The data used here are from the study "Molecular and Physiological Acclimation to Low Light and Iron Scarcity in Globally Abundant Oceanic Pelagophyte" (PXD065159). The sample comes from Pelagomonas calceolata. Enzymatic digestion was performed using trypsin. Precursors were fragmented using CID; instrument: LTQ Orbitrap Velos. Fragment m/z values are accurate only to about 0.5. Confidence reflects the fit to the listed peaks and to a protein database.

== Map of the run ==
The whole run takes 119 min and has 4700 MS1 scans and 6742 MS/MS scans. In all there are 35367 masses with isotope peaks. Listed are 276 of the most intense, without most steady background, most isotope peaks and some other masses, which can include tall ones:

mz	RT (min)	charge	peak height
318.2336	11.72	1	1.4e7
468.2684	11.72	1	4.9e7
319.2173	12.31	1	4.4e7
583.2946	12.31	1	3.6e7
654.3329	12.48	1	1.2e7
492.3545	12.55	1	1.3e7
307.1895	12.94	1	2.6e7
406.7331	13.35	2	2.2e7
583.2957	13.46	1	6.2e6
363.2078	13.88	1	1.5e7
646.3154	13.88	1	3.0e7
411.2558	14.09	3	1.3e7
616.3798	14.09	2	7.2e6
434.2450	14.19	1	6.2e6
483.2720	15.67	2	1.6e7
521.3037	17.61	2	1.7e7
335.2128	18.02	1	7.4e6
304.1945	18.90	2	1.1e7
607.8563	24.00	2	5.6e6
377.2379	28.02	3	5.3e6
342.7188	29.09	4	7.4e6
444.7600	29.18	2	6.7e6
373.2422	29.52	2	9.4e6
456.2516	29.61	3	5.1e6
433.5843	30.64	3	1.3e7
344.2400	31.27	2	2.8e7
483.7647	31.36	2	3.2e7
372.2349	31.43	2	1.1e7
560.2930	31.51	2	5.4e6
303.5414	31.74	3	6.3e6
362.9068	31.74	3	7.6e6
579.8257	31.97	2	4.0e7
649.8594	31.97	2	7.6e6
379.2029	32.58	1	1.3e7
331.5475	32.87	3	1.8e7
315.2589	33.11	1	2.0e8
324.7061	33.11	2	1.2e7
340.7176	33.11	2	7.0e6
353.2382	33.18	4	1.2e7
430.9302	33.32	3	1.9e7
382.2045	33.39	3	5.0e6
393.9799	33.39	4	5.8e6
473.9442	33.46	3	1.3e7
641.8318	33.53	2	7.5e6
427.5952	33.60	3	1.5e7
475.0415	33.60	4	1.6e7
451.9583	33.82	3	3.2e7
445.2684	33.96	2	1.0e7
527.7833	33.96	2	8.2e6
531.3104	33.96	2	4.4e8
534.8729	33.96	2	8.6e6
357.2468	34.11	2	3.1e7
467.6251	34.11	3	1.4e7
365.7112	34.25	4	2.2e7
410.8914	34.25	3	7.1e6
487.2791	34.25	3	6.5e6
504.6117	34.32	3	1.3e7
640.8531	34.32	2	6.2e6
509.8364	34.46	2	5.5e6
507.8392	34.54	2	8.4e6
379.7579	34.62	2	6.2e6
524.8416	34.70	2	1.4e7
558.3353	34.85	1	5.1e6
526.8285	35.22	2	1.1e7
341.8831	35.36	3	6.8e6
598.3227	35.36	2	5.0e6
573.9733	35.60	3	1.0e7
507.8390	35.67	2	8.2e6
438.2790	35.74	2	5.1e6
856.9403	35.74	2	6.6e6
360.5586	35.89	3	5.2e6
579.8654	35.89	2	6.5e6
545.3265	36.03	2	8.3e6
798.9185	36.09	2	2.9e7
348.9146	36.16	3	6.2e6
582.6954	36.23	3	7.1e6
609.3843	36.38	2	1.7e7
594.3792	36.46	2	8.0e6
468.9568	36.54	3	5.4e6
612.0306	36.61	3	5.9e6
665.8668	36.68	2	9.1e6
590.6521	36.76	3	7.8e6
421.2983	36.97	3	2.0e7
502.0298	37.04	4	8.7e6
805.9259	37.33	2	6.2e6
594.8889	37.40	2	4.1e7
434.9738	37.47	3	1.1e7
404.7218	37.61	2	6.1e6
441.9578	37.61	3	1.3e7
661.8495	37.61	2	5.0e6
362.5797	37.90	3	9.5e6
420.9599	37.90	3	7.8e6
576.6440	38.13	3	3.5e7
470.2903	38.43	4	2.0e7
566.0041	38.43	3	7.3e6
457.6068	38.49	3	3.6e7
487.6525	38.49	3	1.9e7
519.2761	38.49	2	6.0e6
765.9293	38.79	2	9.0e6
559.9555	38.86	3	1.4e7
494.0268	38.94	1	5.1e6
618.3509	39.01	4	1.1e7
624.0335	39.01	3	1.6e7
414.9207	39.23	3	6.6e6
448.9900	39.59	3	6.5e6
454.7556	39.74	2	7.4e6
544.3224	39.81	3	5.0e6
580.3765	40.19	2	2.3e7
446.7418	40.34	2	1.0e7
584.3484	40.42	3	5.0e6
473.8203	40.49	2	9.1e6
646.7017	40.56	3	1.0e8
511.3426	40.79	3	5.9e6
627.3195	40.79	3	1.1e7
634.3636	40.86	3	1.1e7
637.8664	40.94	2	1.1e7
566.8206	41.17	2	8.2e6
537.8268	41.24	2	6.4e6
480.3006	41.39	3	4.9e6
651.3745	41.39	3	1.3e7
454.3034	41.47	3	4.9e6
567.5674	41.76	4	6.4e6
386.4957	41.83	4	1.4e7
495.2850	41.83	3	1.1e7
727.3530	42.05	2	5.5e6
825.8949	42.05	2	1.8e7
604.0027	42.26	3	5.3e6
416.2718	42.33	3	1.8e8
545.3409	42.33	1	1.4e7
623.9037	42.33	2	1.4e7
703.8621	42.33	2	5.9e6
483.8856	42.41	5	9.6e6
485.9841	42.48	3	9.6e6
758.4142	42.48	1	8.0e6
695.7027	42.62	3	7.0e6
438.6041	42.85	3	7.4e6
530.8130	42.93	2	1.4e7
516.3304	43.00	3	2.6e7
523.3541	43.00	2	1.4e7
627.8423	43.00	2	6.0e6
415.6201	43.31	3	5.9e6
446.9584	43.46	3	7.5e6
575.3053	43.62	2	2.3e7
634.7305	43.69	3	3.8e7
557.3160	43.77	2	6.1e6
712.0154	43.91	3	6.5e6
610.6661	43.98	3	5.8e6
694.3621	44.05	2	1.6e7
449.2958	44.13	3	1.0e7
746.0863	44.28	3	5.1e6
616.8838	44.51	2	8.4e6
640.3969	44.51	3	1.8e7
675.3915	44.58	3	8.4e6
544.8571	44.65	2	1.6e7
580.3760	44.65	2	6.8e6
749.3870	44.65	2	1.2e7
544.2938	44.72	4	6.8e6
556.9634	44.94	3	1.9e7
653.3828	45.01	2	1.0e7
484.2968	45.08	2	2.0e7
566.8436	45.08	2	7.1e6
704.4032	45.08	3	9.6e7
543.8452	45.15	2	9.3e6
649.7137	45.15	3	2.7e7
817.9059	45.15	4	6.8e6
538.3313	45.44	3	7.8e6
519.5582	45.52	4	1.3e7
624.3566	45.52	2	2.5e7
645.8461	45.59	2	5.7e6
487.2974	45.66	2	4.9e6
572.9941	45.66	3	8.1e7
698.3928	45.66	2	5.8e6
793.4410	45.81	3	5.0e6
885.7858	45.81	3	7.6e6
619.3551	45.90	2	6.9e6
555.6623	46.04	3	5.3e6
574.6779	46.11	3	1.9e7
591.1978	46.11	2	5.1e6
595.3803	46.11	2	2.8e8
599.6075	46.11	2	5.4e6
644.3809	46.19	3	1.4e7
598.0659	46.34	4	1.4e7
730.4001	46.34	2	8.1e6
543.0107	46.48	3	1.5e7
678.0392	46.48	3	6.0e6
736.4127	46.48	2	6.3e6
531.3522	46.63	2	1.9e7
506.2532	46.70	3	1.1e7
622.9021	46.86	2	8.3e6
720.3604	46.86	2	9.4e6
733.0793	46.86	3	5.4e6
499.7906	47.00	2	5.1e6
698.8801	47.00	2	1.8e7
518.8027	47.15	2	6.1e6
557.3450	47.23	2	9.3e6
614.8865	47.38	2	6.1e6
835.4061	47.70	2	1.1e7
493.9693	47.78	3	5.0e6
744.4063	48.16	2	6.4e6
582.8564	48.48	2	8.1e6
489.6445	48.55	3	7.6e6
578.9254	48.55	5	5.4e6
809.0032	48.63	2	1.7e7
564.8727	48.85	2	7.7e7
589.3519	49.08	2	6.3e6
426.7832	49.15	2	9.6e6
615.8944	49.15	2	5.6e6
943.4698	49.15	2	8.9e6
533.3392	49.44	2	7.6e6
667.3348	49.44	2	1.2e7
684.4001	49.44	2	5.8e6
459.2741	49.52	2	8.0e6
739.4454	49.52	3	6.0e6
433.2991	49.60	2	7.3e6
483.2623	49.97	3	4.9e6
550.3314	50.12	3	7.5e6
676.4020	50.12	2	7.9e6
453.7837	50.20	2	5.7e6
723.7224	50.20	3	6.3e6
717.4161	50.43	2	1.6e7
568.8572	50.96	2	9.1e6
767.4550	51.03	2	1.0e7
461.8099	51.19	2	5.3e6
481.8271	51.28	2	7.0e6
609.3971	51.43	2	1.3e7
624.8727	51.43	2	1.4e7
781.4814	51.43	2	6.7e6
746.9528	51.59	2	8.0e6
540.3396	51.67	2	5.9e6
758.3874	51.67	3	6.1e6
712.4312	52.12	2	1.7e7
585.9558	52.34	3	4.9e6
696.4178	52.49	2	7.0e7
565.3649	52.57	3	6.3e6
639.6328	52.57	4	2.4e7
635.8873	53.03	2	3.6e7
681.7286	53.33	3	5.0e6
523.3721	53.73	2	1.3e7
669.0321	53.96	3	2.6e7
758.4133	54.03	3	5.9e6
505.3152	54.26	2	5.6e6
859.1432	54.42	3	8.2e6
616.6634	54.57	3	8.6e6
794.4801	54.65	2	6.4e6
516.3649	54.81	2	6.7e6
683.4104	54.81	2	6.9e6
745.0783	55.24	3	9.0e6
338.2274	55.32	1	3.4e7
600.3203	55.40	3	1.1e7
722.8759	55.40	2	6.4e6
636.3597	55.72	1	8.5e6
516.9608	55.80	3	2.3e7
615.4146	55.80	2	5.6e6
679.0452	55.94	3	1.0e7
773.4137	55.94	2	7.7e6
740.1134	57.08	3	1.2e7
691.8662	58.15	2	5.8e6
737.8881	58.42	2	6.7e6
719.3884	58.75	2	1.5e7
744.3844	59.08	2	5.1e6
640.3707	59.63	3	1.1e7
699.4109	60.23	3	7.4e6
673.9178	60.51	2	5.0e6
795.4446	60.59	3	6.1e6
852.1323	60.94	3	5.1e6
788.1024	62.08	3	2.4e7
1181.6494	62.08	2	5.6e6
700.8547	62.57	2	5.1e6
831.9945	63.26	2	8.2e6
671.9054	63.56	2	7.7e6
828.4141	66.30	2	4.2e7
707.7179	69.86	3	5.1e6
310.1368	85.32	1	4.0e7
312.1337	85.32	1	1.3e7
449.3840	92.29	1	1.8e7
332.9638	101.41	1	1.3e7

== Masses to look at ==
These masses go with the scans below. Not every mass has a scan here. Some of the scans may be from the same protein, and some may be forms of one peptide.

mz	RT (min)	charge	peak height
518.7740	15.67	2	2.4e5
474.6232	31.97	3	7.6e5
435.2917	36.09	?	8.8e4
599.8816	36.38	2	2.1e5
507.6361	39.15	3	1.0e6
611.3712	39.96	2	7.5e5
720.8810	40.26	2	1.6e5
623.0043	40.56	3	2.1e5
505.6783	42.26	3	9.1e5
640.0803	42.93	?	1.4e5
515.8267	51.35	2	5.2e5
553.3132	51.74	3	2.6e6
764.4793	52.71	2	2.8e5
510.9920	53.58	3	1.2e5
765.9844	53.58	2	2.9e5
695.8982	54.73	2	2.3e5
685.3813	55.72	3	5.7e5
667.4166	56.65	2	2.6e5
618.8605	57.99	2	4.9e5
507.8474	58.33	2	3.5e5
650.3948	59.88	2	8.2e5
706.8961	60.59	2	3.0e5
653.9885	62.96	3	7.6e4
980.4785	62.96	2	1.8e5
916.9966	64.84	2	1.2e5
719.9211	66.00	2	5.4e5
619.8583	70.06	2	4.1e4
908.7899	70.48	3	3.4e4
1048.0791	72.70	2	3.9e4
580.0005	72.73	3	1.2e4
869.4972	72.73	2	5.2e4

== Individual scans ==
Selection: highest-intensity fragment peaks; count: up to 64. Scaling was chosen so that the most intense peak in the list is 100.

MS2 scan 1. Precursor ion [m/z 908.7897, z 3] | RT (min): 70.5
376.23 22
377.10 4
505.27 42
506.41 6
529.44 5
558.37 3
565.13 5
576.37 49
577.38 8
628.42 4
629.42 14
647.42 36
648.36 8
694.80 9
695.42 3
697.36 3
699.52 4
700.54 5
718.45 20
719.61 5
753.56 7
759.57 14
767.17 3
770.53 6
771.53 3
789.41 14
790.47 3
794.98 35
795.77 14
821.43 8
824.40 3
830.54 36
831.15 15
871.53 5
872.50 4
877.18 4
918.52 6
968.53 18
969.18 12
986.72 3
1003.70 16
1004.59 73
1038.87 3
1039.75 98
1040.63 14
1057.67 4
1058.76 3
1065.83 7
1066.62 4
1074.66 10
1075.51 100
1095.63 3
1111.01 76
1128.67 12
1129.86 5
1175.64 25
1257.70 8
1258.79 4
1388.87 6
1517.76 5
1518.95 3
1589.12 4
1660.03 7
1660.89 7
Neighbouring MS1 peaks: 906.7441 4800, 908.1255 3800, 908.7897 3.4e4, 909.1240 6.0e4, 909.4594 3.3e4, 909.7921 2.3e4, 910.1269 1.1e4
Peptide call: (+229.16)-QAAQAATDAAEMEAAFEAAAAEK(+229.16), very strong
Source protein: Uncharacterized protein (PCAL00307_LOCUS13655, A0A7S3ZYI3)
Assigned peaks:
376.23 y1
505.27 y2
576.37 y3
647.42 y4
718.45 y5
789.41 y6
918.52 y7
628.42 b4
699.52 b5
770.53 b6
871.53 b7
986.72 b8
1057.67 b9
1128.67 b10
1257.70 b11
1388.87 b12
694.80 b12 2+
1517.76 b13
759.57 b13 2+
794.98 b14 2+
830.54 b15 2+
1039.75 b19 2+
1111.01 b21 2+
558.37 y3-H2O
700.54 y5-H2O
753.56 b6-NH3
821.43 b15-H2O 2+
629.42 b11 2+ or y4-H2O
968.53 b17 2+ or b8-H2O
377.10 y1 iso1
506.41 y2 iso1
577.38 y3 iso1
648.36 y4 iso1
719.61 y5 iso1
790.47 y6 iso1
872.50 b7 iso1
1058.76 b9 iso1
1129.86 b10 iso1
1258.79 b11 iso1
1518.95 b13 iso1

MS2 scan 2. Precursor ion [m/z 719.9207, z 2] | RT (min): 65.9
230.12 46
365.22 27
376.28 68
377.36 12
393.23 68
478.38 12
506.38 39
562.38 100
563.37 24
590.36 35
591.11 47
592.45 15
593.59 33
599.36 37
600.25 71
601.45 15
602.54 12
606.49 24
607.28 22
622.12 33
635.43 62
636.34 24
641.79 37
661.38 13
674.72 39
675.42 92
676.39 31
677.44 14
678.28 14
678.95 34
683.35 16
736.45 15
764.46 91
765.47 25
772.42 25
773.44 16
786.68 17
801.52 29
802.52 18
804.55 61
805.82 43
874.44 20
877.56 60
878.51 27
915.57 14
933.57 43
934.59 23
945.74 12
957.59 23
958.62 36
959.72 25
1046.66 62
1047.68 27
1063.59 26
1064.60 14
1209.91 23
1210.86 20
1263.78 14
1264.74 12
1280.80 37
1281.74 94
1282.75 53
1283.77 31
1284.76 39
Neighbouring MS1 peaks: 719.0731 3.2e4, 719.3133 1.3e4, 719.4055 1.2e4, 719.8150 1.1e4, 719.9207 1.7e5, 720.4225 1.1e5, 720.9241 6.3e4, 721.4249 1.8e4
Peptide call: (+229.16)-YLEELWK(+229.16), very strong
Source protein: Ribosomal protein L15 (PECAL_5P07420, A0A8J2X0T5)
Assigned peaks:
376.28 y1
562.38 y2
675.42 y3
804.55 y4
933.57 y5
1046.66 y6
393.23 b1
506.38 b2
635.43 b3
764.46 b4
877.56 b5
1063.59 b6
915.57 y5-H2O
365.22 a1
478.38 a2
736.45 a4
377.36 y1 iso1
563.37 y2 iso1
636.34 b3 iso1
676.39 y3 iso1
765.47 b4 iso1
878.51 b5 iso1
934.59 y5 iso1
1047.68 y6 iso1
1064.60 b6 iso1

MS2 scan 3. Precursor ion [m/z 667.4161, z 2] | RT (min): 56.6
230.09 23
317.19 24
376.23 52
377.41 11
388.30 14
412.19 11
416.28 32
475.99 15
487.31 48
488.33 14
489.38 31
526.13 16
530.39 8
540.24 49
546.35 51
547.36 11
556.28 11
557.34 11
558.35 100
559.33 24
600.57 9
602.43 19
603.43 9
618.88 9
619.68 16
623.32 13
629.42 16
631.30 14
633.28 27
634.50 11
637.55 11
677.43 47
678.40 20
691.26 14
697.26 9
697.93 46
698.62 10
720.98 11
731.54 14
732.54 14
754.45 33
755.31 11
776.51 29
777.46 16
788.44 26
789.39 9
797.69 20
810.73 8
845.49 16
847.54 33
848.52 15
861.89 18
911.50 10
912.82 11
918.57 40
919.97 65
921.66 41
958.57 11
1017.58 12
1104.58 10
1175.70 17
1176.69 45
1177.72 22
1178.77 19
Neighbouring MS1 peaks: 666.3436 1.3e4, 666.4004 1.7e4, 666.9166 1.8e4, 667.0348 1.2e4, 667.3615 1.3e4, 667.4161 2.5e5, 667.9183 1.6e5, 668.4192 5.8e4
Peptide call: (+229.16)-SVAAVMGLK(+229.16), very strong
Source protein: Phosphoinositide phospholipase C (PECAL_2P29410, A0A8J2SBS2)
Assigned peaks:
376.23 y1
489.38 y2
546.35 y3
677.43 y4
776.51 y5
847.54 y6
918.57 y7
1017.58 y8
317.19 b1
416.28 b2
487.31 b3
558.35 b4
788.44 b6
845.49 b7
958.57 b8
540.24 b4-H2O
388.30 a2
530.39 a4
629.42 a5
377.41 y1 iso1
488.33 b3 iso1
547.36 y3 iso1
559.33 b4 iso1
678.40 y4 iso1
777.46 y5 iso1
789.39 b6 iso1
848.52 y6 iso1

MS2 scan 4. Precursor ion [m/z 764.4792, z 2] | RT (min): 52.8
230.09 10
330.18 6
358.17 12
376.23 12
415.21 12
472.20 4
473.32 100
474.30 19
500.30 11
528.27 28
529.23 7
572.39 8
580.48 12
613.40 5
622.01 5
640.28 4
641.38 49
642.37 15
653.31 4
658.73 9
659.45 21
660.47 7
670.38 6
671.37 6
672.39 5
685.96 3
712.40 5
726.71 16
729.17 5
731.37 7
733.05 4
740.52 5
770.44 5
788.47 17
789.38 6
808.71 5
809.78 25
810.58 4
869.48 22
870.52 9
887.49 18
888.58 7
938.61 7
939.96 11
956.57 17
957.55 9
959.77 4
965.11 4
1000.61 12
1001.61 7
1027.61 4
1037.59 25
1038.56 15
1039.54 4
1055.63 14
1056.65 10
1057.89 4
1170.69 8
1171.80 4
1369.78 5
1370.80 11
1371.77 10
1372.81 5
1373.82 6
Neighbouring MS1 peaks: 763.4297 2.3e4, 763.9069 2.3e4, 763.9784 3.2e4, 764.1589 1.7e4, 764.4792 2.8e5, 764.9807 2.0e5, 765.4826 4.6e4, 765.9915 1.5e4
Peptide call: (+229.16)-QGLLVESVPK(+229.16), very strong
Source protein: Uncharacterized protein (PECAL_4P26480, A0A8J2SYB8)
Assigned peaks:
376.23 y1
473.32 y2
572.39 y3
659.45 y4
788.47 y5
887.49 y6
1000.61 y7
1170.69 y9
358.17 b1
415.21 b2
528.27 b3
641.38 b4
740.52 b5
869.48 b6
956.57 b7
1055.63 b8
770.44 y5-H2O
938.61 b7-H2O
1037.59 b8-H2O
330.18 a1
500.30 a3
613.40 a4
712.40 a5
1027.61 a8
474.30 y2 iso1
529.23 b3 iso1
660.47 y4 iso1
789.38 y5 iso1
888.58 y6 iso1
957.55 b7 iso1
1001.61 y7 iso1
1056.65 b8 iso1
1171.80 y9 iso1

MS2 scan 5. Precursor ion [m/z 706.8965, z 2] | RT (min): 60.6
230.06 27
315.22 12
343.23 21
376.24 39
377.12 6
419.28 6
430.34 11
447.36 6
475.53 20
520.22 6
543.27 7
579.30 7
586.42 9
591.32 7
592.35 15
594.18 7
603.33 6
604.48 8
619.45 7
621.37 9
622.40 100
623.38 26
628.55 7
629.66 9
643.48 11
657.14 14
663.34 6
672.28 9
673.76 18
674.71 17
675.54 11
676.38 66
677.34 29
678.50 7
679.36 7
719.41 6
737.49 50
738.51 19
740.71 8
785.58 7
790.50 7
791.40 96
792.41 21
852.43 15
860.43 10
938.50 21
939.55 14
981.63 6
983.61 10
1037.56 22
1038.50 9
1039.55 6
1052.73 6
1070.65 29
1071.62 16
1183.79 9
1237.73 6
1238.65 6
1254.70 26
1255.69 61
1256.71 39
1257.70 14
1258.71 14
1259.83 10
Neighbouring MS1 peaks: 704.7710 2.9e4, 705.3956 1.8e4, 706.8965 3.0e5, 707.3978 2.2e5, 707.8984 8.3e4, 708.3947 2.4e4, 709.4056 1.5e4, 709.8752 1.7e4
Peptide call: (+229.16)-LSMDDFVK(+229.16), very strong
Source protein: Dynein regulatory complex subunit 7 (PECAL_2P31200, A0A8J2SE21)
Assigned peaks:
376.24 y1
622.40 y3
737.49 y4
852.43 y5
983.61 y6
1070.65 y7
343.23 b1
430.34 b2
676.38 b4
791.40 b5
938.50 b6
1037.56 b7
604.48 y3-H2O
719.41 y4-H2O
543.27 b3-H2O
315.22 a1
377.12 y1 iso1
623.38 y3 iso1
677.34 b4 iso1
738.51 y4 iso1
792.41 b5 iso1
939.55 b6 iso1
1038.50 b7 iso1
1071.62 y7 iso1

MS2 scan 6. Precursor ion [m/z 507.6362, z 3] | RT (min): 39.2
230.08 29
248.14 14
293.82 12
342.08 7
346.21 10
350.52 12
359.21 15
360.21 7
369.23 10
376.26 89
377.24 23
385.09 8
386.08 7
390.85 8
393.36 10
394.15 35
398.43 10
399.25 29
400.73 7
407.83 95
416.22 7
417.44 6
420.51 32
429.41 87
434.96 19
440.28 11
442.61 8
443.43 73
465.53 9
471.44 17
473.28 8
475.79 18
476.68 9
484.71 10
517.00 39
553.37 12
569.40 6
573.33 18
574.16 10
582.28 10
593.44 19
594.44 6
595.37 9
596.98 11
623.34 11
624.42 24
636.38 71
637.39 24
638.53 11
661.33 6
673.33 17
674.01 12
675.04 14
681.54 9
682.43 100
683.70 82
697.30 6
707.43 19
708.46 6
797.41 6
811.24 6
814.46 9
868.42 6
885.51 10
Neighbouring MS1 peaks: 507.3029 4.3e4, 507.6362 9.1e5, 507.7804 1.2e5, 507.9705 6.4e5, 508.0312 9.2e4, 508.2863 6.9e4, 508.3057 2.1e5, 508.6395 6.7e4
Peptide call: (+229.16)-RAENNAFLK(+229.16), very strong
Source protein: Uncharacterized protein (PECAL_4P26480, A0A8J2SYB8)
Assigned peaks:
376.26 y1
636.38 y3
707.43 y4
293.82 b3 2+
814.46 b5
407.83 b5 2+
885.51 b6
443.43 b6 2+
517.00 b7 2+
573.33 b8 2+
359.21 y1-NH3
440.28 b2-NH3
569.40 b3-NH3
797.41 b5-NH3
868.42 b6-NH3
429.41 a2
377.24 y1 iso1
637.39 y3 iso1
708.46 y4 iso1

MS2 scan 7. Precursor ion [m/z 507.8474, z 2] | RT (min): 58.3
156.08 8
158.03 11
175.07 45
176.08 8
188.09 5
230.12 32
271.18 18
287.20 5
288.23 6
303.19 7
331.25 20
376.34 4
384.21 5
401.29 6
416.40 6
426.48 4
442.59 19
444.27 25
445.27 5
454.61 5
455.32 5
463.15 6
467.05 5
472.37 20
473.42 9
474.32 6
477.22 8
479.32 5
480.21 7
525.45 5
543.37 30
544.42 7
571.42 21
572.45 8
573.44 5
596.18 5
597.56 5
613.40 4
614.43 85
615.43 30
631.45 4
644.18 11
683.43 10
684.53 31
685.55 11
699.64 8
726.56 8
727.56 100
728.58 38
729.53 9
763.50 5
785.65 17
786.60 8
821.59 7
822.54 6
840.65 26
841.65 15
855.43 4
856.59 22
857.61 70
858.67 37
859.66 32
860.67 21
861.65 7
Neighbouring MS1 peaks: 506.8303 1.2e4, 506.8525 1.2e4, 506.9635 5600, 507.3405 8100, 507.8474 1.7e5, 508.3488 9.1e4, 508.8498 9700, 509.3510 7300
Peptide call: (+229.16)-TIVALLR, weak or (+229.16)-TLVALLR, weak
Source protein: Glutaredoxin (PCAL00307_LOCUS19888, A0A7S4A5R4)
Assigned peaks for the leading candidate:
175.07 y1
288.23 y2
401.29 y3
472.37 y4
571.42 y5
684.53 y6
331.25 b1
444.27 b2
543.37 b3
614.43 b4
727.56 b5
840.65 b6
158.03 y1-NH3
271.18 y2-NH3
384.21 y3-NH3
455.32 y4-NH3
525.45 b3-H2O
303.19 a1
416.40 a2
445.27 b2 iso1
544.42 b3 iso1
572.45 y5 iso1
615.43 b4 iso1
685.55 y6 iso1
728.58 b5 iso1
841.65 b6 iso1

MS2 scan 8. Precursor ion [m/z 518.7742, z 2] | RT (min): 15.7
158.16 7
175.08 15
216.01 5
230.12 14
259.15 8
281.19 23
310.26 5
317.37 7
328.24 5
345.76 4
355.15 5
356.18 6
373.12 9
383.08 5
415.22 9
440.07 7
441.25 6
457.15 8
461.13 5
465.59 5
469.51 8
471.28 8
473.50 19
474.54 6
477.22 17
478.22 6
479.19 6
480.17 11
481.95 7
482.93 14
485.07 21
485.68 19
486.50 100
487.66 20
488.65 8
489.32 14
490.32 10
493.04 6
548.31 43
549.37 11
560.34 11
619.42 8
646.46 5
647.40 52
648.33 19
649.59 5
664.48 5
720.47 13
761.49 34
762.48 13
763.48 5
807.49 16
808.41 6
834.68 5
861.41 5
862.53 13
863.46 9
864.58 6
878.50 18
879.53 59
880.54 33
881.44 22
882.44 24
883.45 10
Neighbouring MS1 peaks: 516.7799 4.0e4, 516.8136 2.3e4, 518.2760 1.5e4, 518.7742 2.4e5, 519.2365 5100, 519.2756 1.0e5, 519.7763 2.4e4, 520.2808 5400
Peptide call: (+229.16)-SC(+57.02)AVNTR, very strong
Source protein: SSD domain-containing protein (PECAL_3P10900, A0A8J2SN96)
Assigned peaks:
175.08 y1
489.32 y4
560.34 y5
720.47 y6
317.37 b1
477.22 b2
548.31 b3
647.40 b4
761.49 b5
862.53 b6
158.16 y1-NH3
259.15 y2-NH3
471.28 y4-H2O
478.22 b2 iso1
549.37 b3 iso1
648.33 b4 iso1
762.48 b5 iso1
863.46 b6 iso1

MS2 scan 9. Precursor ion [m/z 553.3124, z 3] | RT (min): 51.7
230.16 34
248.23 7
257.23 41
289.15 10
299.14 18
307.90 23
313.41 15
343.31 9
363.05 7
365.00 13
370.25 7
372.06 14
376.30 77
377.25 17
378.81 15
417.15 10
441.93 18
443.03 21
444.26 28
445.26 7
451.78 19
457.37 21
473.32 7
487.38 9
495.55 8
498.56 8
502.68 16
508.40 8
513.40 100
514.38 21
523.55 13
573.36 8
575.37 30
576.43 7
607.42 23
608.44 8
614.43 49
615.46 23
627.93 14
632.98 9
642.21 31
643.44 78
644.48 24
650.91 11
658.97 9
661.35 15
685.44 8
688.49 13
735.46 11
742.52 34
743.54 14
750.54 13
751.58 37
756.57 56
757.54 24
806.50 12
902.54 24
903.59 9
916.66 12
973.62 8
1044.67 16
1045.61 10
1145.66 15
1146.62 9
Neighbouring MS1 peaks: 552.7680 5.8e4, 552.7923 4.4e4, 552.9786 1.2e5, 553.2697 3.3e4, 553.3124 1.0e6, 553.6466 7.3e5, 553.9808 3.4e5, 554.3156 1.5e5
Peptide call: (+229.16)-INWIC(+57.02)GATHK(+229.16), very strong
Source protein: Ribosomal protein L15 (PECAL_5P07420, A0A8J2X0T5)
Assigned peaks:
376.30 y1
513.40 y2
257.23 y2 2+
614.43 y3
307.90 y3 2+
685.44 y4
742.52 y5
372.06 y5 2+
902.54 y6
451.78 y6 2+
508.40 y7 2+
343.31 b1
457.37 b2
643.44 b3
756.57 b4
916.66 b5
973.62 b6
487.38 b6 2+
1044.67 b7
1145.66 b8
573.36 b8 2+
642.21 b9 2+
632.98 b9-H2O 2+
377.25 y1 iso1
514.38 y2 iso1
644.48 b3 iso1
743.54 y5 iso1
757.54 b4 iso1
903.59 y6 iso1
1045.61 b7 iso1
1146.62 b8 iso1

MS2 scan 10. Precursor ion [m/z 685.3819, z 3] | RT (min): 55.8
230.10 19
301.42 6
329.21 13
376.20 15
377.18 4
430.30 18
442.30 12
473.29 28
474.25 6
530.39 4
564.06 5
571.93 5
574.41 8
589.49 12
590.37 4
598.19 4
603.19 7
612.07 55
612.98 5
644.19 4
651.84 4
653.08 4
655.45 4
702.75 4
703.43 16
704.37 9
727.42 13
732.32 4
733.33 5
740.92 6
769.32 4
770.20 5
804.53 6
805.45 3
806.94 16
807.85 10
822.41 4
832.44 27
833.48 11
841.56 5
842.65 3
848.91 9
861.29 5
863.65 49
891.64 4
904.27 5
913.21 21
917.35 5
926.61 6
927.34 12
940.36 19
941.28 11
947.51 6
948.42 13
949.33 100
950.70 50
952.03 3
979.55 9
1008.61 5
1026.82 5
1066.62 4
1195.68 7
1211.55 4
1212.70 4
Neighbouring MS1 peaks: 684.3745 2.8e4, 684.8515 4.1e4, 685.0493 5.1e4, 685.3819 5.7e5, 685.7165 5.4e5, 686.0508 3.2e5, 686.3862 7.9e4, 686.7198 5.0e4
Peptide call: (+229.16)-VLFNEFSERETPK(+229.16), very strong
Source protein: Uncharacterized protein (PCAL00307_LOCUS22183, A0A7S4A888)
Assigned peaks:
376.20 y1
473.29 y2
574.41 y3
430.30 y5 2+
612.07 y8 2+
733.33 y10 2+
806.94 y11 2+
863.65 y12 2+
329.21 b1
442.30 b2
832.44 b5
979.55 b6
1066.62 b7
1195.68 b8
740.92 b10 2+
841.56 y5-H2O
589.49 b8-H2O 2+ or b3
703.43 y4 or b4
377.18 y1 iso1
474.25 y2 iso1
833.48 b5 iso1

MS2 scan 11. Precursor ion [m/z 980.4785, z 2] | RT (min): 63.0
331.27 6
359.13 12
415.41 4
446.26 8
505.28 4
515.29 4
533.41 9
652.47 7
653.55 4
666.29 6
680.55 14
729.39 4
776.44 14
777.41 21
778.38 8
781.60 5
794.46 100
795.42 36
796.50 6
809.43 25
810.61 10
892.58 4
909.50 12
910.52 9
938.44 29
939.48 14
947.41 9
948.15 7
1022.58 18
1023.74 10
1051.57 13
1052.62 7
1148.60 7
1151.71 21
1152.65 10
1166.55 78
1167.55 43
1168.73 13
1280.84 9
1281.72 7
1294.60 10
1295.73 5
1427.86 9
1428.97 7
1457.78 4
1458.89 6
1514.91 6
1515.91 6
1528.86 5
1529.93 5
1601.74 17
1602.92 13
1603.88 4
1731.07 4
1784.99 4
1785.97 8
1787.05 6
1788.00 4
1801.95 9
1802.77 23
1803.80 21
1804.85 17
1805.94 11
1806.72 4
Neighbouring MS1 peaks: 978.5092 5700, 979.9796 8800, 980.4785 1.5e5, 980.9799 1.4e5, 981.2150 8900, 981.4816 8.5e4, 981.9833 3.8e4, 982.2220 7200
Peptide call: (+229.16)-ESSFEELDQYASGLR, very strong
Source protein: Phosphoinositide phospholipase C (PECAL_2P29410, A0A8J2SBS2)
Assigned peaks:
666.29 y6
794.46 y7
909.50 y8
1022.58 y9
1151.71 y10
1280.84 y11
1427.86 y12
1601.74 y14
359.13 b1
446.26 b2
533.41 b3
680.55 b4
809.43 b5
938.44 b6
1051.57 b7
1166.55 b8
1294.60 b9
1457.78 b10
1528.86 b11
1785.97 b14
415.41 y4-NH3
776.44 y7-H2O
777.41 y7-NH3
892.58 y8-NH3
515.29 b3-H2O
1148.60 b8-H2O
331.27 a1
505.28 a3
652.47 a4
778.38 y7-NH3 iso1
795.42 y7 iso1
810.61 b5 iso1
939.48 b6 iso1
1023.74 y9 iso1
1052.62 b7 iso1
1152.65 y10 iso1
1167.55 b8 iso1
1281.72 y11 iso1
1295.73 b9 iso1
1428.97 y12 iso1
1602.92 y14 iso1
1787.05 b14 iso1

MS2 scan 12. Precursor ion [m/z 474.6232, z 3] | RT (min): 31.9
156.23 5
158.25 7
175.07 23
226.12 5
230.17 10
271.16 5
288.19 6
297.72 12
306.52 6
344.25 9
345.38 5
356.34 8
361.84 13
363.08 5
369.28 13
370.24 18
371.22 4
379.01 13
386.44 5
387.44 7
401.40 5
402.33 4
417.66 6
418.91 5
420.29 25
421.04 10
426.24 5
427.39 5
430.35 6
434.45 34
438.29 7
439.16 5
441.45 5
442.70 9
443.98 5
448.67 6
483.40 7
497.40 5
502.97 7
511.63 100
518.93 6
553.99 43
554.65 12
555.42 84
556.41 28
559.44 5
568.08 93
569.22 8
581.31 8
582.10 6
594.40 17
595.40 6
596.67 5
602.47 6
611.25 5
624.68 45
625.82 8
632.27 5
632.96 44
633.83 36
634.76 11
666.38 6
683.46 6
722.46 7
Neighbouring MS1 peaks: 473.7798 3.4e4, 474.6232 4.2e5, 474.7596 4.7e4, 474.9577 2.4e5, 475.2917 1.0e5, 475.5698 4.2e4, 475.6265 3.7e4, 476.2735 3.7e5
Peptide call: (+229.16)-RPQQQPGILR, very strong
Source protein: Protein transport protein Sec61 subunit beta (PECAL_1P10800, A0A8J2WQC4)
Assigned peaks:
175.07 y1
288.19 y2
401.40 y3
555.42 y5
683.46 y6
518.93 y9 2+
483.40 b2
611.25 b3
370.24 b4 2+
434.45 b5 2+
511.63 b7 2+
568.08 b8 2+
624.68 b9 2+
594.40 b3-NH3
556.41 y5 iso1
595.40 b3-NH3 iso1

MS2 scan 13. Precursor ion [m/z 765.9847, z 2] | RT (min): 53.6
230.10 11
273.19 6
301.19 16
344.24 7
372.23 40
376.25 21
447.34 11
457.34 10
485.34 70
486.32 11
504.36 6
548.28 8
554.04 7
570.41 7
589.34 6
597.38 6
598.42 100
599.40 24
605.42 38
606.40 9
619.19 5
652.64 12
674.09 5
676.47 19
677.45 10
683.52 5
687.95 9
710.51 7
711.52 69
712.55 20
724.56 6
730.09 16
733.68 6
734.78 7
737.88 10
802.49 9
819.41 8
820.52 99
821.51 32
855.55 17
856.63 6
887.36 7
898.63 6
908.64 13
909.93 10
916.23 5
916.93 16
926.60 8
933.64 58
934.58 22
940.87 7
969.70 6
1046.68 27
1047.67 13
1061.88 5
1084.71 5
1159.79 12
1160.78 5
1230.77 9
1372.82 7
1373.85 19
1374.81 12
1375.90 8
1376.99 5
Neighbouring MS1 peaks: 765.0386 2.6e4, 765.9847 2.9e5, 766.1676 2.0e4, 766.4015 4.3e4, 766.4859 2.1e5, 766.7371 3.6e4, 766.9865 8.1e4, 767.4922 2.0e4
Peptide call: (+229.16)-AALLIGSAGTAK(+229.16), very strong
Source protein: Uncharacterized protein (PECAL_4P26480, A0A8J2SYB8)
Assigned peaks:
376.25 y1
447.34 y2
548.28 y3
605.42 y4
676.47 y5
820.52 y7
933.64 y8
1046.68 y9
1159.79 y10
1230.77 y11
301.19 b1
372.23 b2
485.34 b3
598.42 b4
711.52 b5
855.55 b7
926.60 b8
1084.71 b10
802.49 y7-H2O
908.64 b8-H2O
273.19 a1
344.24 a2
457.34 a3
570.41 a4
683.52 a5
898.63 a8
486.32 b3 iso1
599.40 b4 iso1
606.40 y4 iso1
677.45 y5 iso1
712.55 b5 iso1
821.51 y7 iso1
856.63 b7 iso1
934.58 y8 iso1
1047.67 y9 iso1
1160.78 y10 iso1

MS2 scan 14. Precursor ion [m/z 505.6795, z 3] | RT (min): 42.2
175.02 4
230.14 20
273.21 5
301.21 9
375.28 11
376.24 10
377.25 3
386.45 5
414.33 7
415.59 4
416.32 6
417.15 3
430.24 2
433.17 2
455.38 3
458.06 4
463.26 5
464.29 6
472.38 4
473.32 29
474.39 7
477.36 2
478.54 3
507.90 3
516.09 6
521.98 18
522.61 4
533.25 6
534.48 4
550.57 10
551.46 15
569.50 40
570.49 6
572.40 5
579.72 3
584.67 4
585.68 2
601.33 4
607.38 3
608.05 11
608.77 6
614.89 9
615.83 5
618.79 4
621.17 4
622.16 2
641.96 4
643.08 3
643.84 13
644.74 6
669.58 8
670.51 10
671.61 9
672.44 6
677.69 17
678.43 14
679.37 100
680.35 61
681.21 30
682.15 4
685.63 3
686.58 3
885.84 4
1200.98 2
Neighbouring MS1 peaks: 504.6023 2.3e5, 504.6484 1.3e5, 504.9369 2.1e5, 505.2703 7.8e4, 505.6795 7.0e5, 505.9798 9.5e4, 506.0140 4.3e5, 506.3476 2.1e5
Peptide call: (+229.16)-AIASIK(+229.16)PK(+229.16), very strong
Source protein: Uncharacterized protein (PECAL_4P26480, A0A8J2SYB8)
Assigned peaks:
473.32 y2
472.38 y4 2+
516.09 y5 2+
551.46 y6 2+
608.05 y7 2+
301.21 b1
414.33 b2
572.40 b4
685.63 b5
521.98 b6 2+
455.38 y2-H2O
273.21 a1
474.39 y2 iso1

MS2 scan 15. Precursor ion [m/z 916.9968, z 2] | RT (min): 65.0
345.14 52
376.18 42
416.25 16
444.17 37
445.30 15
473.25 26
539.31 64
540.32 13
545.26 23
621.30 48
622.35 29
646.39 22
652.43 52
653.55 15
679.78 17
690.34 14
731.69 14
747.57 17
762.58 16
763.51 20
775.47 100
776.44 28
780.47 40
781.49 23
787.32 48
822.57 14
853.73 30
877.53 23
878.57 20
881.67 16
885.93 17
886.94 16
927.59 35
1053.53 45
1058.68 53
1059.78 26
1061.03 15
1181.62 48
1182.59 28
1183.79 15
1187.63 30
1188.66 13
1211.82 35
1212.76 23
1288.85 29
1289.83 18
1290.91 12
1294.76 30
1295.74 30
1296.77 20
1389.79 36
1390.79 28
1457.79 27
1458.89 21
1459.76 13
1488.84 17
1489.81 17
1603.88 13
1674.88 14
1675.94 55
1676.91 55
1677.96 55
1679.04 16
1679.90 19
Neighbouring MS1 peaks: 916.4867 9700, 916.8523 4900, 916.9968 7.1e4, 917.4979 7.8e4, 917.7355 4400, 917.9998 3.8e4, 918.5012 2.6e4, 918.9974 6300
Peptide call: (+229.16)-DVTTEMFQLYK(+229.16), very strong
Source protein: Uncharacterized protein (PECAL_4P26480, A0A8J2SYB8)
Assigned peaks:
376.18 y1
539.31 y2
652.43 y3
780.47 y4
927.59 y5
1058.68 y6
1187.63 y7
1389.79 y9
1488.84 y10
345.14 b1
444.17 b2
545.26 b3
646.39 b4
775.47 b5
1053.53 b7
1181.62 b8
1294.76 b9
1457.79 b10
762.58 y4-H2O
763.51 y4-NH3
416.25 a2
445.30 b2 iso1
540.32 y2 iso1
653.55 y3 iso1
776.44 b5 iso1
781.49 y4 iso1
1059.78 y6 iso1
1182.59 b8 iso1
1188.66 y7 iso1
1295.74 b9 iso1
1390.79 y9 iso1
1458.89 b10 iso1
1489.81 y10 iso1

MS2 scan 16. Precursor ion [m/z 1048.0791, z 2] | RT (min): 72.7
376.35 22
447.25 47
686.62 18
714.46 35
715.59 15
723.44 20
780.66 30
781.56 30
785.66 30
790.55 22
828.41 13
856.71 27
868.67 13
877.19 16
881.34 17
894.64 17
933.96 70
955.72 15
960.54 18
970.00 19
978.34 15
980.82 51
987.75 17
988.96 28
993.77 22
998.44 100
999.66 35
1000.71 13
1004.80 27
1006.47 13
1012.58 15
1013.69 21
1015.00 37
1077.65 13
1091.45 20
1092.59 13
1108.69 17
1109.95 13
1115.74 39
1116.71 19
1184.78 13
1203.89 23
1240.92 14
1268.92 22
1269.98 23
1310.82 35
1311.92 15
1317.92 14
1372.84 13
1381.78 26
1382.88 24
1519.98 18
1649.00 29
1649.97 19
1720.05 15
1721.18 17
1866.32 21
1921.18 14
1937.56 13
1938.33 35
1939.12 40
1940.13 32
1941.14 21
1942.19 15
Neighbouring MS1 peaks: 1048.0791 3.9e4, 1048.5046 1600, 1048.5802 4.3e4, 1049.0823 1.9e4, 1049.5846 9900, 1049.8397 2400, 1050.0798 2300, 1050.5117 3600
Peptide call: not identified

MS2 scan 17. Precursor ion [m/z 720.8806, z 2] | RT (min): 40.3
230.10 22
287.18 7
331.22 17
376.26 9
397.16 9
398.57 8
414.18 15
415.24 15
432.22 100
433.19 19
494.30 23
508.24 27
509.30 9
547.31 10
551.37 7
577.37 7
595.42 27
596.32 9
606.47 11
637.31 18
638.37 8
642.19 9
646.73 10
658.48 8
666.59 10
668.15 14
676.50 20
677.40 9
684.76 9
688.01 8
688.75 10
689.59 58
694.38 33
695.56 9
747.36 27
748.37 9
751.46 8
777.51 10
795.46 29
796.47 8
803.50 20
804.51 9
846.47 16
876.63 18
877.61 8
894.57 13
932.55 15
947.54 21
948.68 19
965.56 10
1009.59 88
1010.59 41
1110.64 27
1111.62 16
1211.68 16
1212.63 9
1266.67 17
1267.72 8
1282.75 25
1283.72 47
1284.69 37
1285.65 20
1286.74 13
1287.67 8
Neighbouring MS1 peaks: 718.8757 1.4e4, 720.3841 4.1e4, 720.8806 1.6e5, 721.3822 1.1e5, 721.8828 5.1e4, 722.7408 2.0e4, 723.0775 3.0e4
Peptide call: (+229.16)-TYTVTVDQER, very strong
Source protein: Uncharacterized protein (PECAL_4P26480, A0A8J2SYB8)
Assigned peaks:
432.22 y3
547.31 y4
747.36 y6
846.47 y7
947.54 y8
1110.64 y9
331.22 b1
494.30 b2
595.42 b3
694.38 b4
795.46 b5
894.57 b6
1009.59 b7
1266.67 b9
287.18 y2-NH3
414.18 y3-H2O
577.37 b3-H2O
676.50 b4-H2O
777.51 b5-H2O
433.19 y3 iso1
596.32 b3 iso1
677.40 b4-H2O iso1
695.56 b4 iso1
748.37 y6 iso1
796.47 b5 iso1
1010.59 b7 iso1
1111.62 y9 iso1
1267.72 b9 iso1

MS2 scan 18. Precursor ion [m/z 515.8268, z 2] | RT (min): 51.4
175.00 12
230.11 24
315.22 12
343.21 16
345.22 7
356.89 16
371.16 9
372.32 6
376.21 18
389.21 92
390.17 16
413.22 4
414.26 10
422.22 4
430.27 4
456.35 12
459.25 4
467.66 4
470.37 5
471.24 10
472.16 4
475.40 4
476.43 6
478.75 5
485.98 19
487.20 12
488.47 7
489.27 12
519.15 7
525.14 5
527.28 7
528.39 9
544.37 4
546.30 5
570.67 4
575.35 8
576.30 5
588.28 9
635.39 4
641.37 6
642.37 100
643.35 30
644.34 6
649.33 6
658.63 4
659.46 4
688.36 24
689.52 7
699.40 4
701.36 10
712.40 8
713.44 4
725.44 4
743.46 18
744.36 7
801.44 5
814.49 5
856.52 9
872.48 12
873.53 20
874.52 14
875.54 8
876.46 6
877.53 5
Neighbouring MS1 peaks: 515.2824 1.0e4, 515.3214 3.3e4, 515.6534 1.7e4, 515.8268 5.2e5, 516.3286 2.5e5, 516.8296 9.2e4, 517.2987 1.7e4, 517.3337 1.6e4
Peptide call: (+229.16)-IIADTLR, very strong
Source protein: Phosphoinositide phospholipase C (PECAL_2P29410, A0A8J2SBS2)
Assigned peaks:
175.00 y1
389.21 y3
575.35 y5
688.36 y6
343.21 b1
456.35 b2
527.28 b3
642.37 b4
743.46 b5
856.52 b6
371.16 y3-H2O
725.44 b5-H2O
315.22 a1
390.17 y3 iso1
643.35 b4 iso1
689.52 y6 iso1
744.36 b5 iso1

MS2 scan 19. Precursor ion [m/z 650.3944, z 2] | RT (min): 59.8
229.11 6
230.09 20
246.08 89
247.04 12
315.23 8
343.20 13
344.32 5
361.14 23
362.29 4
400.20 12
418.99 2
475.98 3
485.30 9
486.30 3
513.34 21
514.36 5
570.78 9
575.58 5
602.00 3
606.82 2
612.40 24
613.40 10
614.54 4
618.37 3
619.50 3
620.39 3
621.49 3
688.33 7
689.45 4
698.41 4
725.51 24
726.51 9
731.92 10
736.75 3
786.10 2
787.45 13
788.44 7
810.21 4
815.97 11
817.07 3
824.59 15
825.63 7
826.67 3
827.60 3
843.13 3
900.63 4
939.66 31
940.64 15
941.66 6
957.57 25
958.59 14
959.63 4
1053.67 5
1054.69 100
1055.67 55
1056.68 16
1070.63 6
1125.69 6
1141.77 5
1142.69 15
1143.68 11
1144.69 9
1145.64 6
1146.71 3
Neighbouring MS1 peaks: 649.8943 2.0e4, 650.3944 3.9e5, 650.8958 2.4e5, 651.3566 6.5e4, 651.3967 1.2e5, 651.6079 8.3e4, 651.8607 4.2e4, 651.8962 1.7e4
Peptide call: (+229.16)-IGIVLVDDAR, very strong
Source protein: Uncharacterized protein (PECAL_1P34060, A0A8J2WSR5)
Assigned peaks:
246.08 y2
361.14 y3
688.33 y6
787.45 y7
900.63 y8
957.57 y9
343.20 b1
400.20 b2
513.34 b3
612.40 b4
725.51 b5
824.59 b6
939.66 b7
1054.69 b8
1125.69 b9
229.11 y2-NH3
315.23 a1
485.30 a3
362.29 y3 iso1
514.36 b3 iso1
613.40 b4 iso1
689.45 y6 iso1
726.51 b5 iso1
788.44 y7 iso1
825.63 b6 iso1
940.64 b7 iso1
958.59 y9 iso1
1055.67 b8 iso1

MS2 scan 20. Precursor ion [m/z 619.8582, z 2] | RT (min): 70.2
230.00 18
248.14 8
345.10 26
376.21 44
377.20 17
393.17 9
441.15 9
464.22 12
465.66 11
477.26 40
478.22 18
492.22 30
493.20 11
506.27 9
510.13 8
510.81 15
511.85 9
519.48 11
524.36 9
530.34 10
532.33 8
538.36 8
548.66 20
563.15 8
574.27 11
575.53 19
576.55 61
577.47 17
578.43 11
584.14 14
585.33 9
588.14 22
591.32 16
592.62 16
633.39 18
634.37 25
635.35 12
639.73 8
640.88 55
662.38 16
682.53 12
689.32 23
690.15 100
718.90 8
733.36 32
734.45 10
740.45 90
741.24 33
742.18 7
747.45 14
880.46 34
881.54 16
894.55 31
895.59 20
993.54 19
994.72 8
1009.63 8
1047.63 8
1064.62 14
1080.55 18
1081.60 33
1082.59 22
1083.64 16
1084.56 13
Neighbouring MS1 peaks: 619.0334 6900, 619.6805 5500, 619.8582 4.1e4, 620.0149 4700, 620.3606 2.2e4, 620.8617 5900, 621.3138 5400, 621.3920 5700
Peptide call: (+229.16)-DFLGAFLAR, very strong
Source protein: protein disulfide-isomerase (PECAL_2P21070, A0A8J2SL09)
Assigned peaks:
506.27 y4
634.37 y6
747.45 y7
894.55 y8
345.10 b1
492.22 b2
662.38 b4
733.36 b5
880.46 b6
993.54 b7
1064.62 b8
464.22 a2
493.20 b2 iso1
635.35 y6 iso1
734.45 b5 iso1
881.54 b6 iso1
895.59 y8 iso1
994.72 b7 iso1

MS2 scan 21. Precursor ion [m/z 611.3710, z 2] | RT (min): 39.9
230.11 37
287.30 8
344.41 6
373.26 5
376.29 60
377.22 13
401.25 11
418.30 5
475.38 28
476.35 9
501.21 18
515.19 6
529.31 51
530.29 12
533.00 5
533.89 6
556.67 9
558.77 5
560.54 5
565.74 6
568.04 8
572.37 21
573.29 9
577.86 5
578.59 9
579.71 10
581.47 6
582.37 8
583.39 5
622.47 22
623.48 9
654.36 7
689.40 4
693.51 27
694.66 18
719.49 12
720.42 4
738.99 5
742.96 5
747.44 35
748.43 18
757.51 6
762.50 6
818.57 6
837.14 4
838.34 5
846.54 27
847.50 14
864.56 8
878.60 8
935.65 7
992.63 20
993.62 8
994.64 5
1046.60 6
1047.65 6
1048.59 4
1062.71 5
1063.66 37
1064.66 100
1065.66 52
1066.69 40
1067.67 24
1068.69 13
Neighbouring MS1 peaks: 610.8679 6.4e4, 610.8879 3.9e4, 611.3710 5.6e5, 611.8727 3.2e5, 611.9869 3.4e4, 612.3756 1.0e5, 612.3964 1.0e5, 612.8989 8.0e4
Peptide call: (+229.16)-GGGQAFVK(+229.16), very strong
Source protein: Phosphoinositide phospholipase C (PECAL_2P29410, A0A8J2SBS2)
Assigned peaks:
376.29 y1
475.38 y2
622.47 y3
693.51 y4
878.60 y6
935.65 y7
287.30 b1
401.25 b3
529.31 b4
747.44 b6
846.54 b7
582.37 b5-H2O
373.26 a3
572.37 a5
818.57 a7
377.22 y1 iso1
476.35 y2 iso1
530.29 b4 iso1
623.48 y3 iso1
748.43 b6 iso1
847.50 b7 iso1

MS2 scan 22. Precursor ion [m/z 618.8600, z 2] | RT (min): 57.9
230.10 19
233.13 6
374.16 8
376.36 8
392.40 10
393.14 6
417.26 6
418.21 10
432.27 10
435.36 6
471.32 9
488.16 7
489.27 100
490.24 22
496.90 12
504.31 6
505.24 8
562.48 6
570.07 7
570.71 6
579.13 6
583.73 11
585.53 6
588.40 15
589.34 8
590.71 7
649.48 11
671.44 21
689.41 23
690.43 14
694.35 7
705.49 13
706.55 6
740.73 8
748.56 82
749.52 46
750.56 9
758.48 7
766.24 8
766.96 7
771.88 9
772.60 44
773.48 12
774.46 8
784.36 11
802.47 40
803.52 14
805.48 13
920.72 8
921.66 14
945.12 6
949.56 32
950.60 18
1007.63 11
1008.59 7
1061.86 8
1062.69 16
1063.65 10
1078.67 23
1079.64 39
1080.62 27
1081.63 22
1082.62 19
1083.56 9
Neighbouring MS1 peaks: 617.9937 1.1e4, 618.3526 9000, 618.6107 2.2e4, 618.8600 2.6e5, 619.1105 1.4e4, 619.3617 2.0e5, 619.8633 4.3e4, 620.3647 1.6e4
Peptide call: (+229.16)-SGDVTLFLR, very strong
Source protein: Uncharacterized protein (PECAL_4P26480, A0A8J2SYB8)
Assigned peaks:
435.36 y3
649.48 y5
748.56 y6
432.27 y7 2+
374.16 b2
489.27 b3
588.40 b4
689.41 b5
802.47 b6
949.56 b7
1062.69 b8
417.26 y3-H2O
418.21 y3-NH3
471.32 b3-H2O
671.44 b5-H2O
490.24 b3 iso1
690.43 b5 iso1
749.52 y6 iso1
803.52 b6 iso1
950.60 b7 iso1
1063.65 b8 iso1

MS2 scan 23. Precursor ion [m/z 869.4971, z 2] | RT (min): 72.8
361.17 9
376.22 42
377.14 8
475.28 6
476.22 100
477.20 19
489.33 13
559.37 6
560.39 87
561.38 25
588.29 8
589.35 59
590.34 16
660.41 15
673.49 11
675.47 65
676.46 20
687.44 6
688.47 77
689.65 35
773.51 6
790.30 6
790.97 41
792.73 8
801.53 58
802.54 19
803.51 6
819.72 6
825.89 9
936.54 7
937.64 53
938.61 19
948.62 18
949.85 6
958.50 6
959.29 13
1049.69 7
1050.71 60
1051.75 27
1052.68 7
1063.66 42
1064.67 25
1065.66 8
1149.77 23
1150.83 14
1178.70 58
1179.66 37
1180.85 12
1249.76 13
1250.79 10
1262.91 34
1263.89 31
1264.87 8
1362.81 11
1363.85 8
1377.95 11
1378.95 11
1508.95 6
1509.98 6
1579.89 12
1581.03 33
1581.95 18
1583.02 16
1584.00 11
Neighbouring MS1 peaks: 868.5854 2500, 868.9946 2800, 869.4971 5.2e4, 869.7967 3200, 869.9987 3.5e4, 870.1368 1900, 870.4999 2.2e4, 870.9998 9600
Peptide call: (+229.16)-MDLVLFDDALK(+229.16), very strong
Source protein: Uncharacterized protein (PECAL_4P26480, A0A8J2SYB8)
Assigned peaks:
376.22 y1
489.33 y2
560.39 y3
675.47 y4
937.64 y6
1050.71 y7
1149.77 y8
1262.91 y9
1377.95 y10
361.17 b1
476.22 b2
589.35 b3
688.47 b4
801.53 b5
948.62 b6
1063.66 b7
1178.70 b8
1249.76 b9
1362.81 b10
660.41 a4
377.14 y1 iso1
477.20 b2 iso1
590.34 b3 iso1
676.46 y4 iso1
689.65 b4 iso1
802.54 b5 iso1
938.61 y6 iso1
1051.75 y7 iso1
1064.67 b7 iso1
1150.83 y8 iso1
1179.66 b8 iso1
1250.79 b9 iso1
1263.89 y9 iso1
1363.85 b10 iso1
1378.95 y10 iso1

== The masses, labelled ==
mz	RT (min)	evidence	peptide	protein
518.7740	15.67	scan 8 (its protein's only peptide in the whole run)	(+229.16)-SC(+57.02)AVNTR	SSD domain-containing protein (A0A8J2SN96) (rests on one peptide)
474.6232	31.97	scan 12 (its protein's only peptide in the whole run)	(+229.16)-RPQQQPGILR	Protein transport protein Sec61 subunit beta (A0A8J2WQC4) (rests on one peptide)
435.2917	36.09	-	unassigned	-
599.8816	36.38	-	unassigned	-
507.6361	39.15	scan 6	(+229.16)-RAENNAFLK(+229.16)	Uncharacterized protein (A0A8J2SYB8)
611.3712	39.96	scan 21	(+229.16)-GGGQAFVK(+229.16)	Phosphoinositide phospholipase C (A0A8J2SBS2)
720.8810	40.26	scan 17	(+229.16)-TYTVTVDQER	Uncharacterized protein (A0A8J2SYB8)
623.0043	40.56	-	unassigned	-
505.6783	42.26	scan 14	(+229.16)-AIASIK(+229.16)PK(+229.16)	Uncharacterized protein (A0A8J2SYB8)
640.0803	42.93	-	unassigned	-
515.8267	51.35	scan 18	(+229.16)-IIADTLR	Phosphoinositide phospholipase C (A0A8J2SBS2)
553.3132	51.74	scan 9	(+229.16)-INWIC(+57.02)GATHK(+229.16)	Ribosomal protein L15 (A0A8J2X0T5)
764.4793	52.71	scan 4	(+229.16)-QGLLVESVPK(+229.16)	Uncharacterized protein (A0A8J2SYB8)
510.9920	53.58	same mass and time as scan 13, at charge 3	(+229.16)-AALLIGSAGTAK(+229.16)	Uncharacterized protein (A0A8J2SYB8)
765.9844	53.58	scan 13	(+229.16)-AALLIGSAGTAK(+229.16)	Uncharacterized protein (A0A8J2SYB8)
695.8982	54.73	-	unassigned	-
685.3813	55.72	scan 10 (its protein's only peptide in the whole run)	(+229.16)-VLFNEFSERETPK(+229.16)	Uncharacterized protein (A0A7S4A888) (rests on one peptide)
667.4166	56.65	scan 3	(+229.16)-SVAAVMGLK(+229.16)	Phosphoinositide phospholipase C (A0A8J2SBS2)
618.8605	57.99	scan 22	(+229.16)-SGDVTLFLR	Uncharacterized protein (A0A8J2SYB8)
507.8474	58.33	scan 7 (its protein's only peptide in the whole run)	(+229.16)-TIVALLR (I or L uncertain)	Glutaredoxin (A0A7S4A5R4) (rests on one peptide)
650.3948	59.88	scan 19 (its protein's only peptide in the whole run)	(+229.16)-IGIVLVDDAR	Uncharacterized protein (A0A8J2WSR5) (rests on one peptide)
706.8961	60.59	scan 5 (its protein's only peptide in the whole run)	(+229.16)-LSMDDFVK(+229.16)	Dynein regulatory complex subunit 7 (A0A8J2SE21) (rests on one peptide)
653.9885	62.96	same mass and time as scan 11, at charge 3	(+229.16)-ESSFEELDQYASGLR	Phosphoinositide phospholipase C (A0A8J2SBS2)
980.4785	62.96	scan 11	(+229.16)-ESSFEELDQYASGLR	Phosphoinositide phospholipase C (A0A8J2SBS2)
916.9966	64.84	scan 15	(+229.16)-DVTTEMFQLYK(+229.16)	Uncharacterized protein (A0A8J2SYB8)
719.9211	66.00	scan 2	(+229.16)-YLEELWK(+229.16)	Ribosomal protein L15 (A0A8J2X0T5)
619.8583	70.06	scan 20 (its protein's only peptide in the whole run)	(+229.16)-DFLGAFLAR	protein disulfide-isomerase (A0A8J2SL09) (rests on one peptide)
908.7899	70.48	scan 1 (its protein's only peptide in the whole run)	(+229.16)-QAAQAATDAAEMEAAFEAAAAEK(+229.16)	Uncharacterized protein (A0A7S3ZYI3) (rests on one peptide)
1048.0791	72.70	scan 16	unassigned	-
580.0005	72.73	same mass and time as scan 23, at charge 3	(+229.16)-MDLVLFDDALK(+229.16)	Uncharacterized protein (A0A8J2SYB8)
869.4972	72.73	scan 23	(+229.16)-MDLVLFDDALK(+229.16)	Uncharacterized protein (A0A8J2SYB8)

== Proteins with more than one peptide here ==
- Scans 2 and 9: 2 peptides of Ribosomal protein L15 (PECAL_5P07420, A0A8J2X0T5). These scans cover residues 6-12 and 148-157 of its 205 residues.
- Scans 3, 11, 18 and 21: 4 peptides of Phosphoinositide phospholipase C (PECAL_2P29410, A0A8J2SBS2). These scans cover residues 8-16, 161-167, 403-417 and 542-549 of its 558 residues.
- Scans 4, 6, 13, 14, 15, 17, 22 and 23: 8 peptides of Uncharacterized protein (PECAL_4P26480, A0A8J2SYB8). These scans cover residues 34-42, 1803-1813, 2522-2533, 2872-2882, 3242-3249, 3877-3885, 4138-4147 and 4540-4549 of its 4635 residues.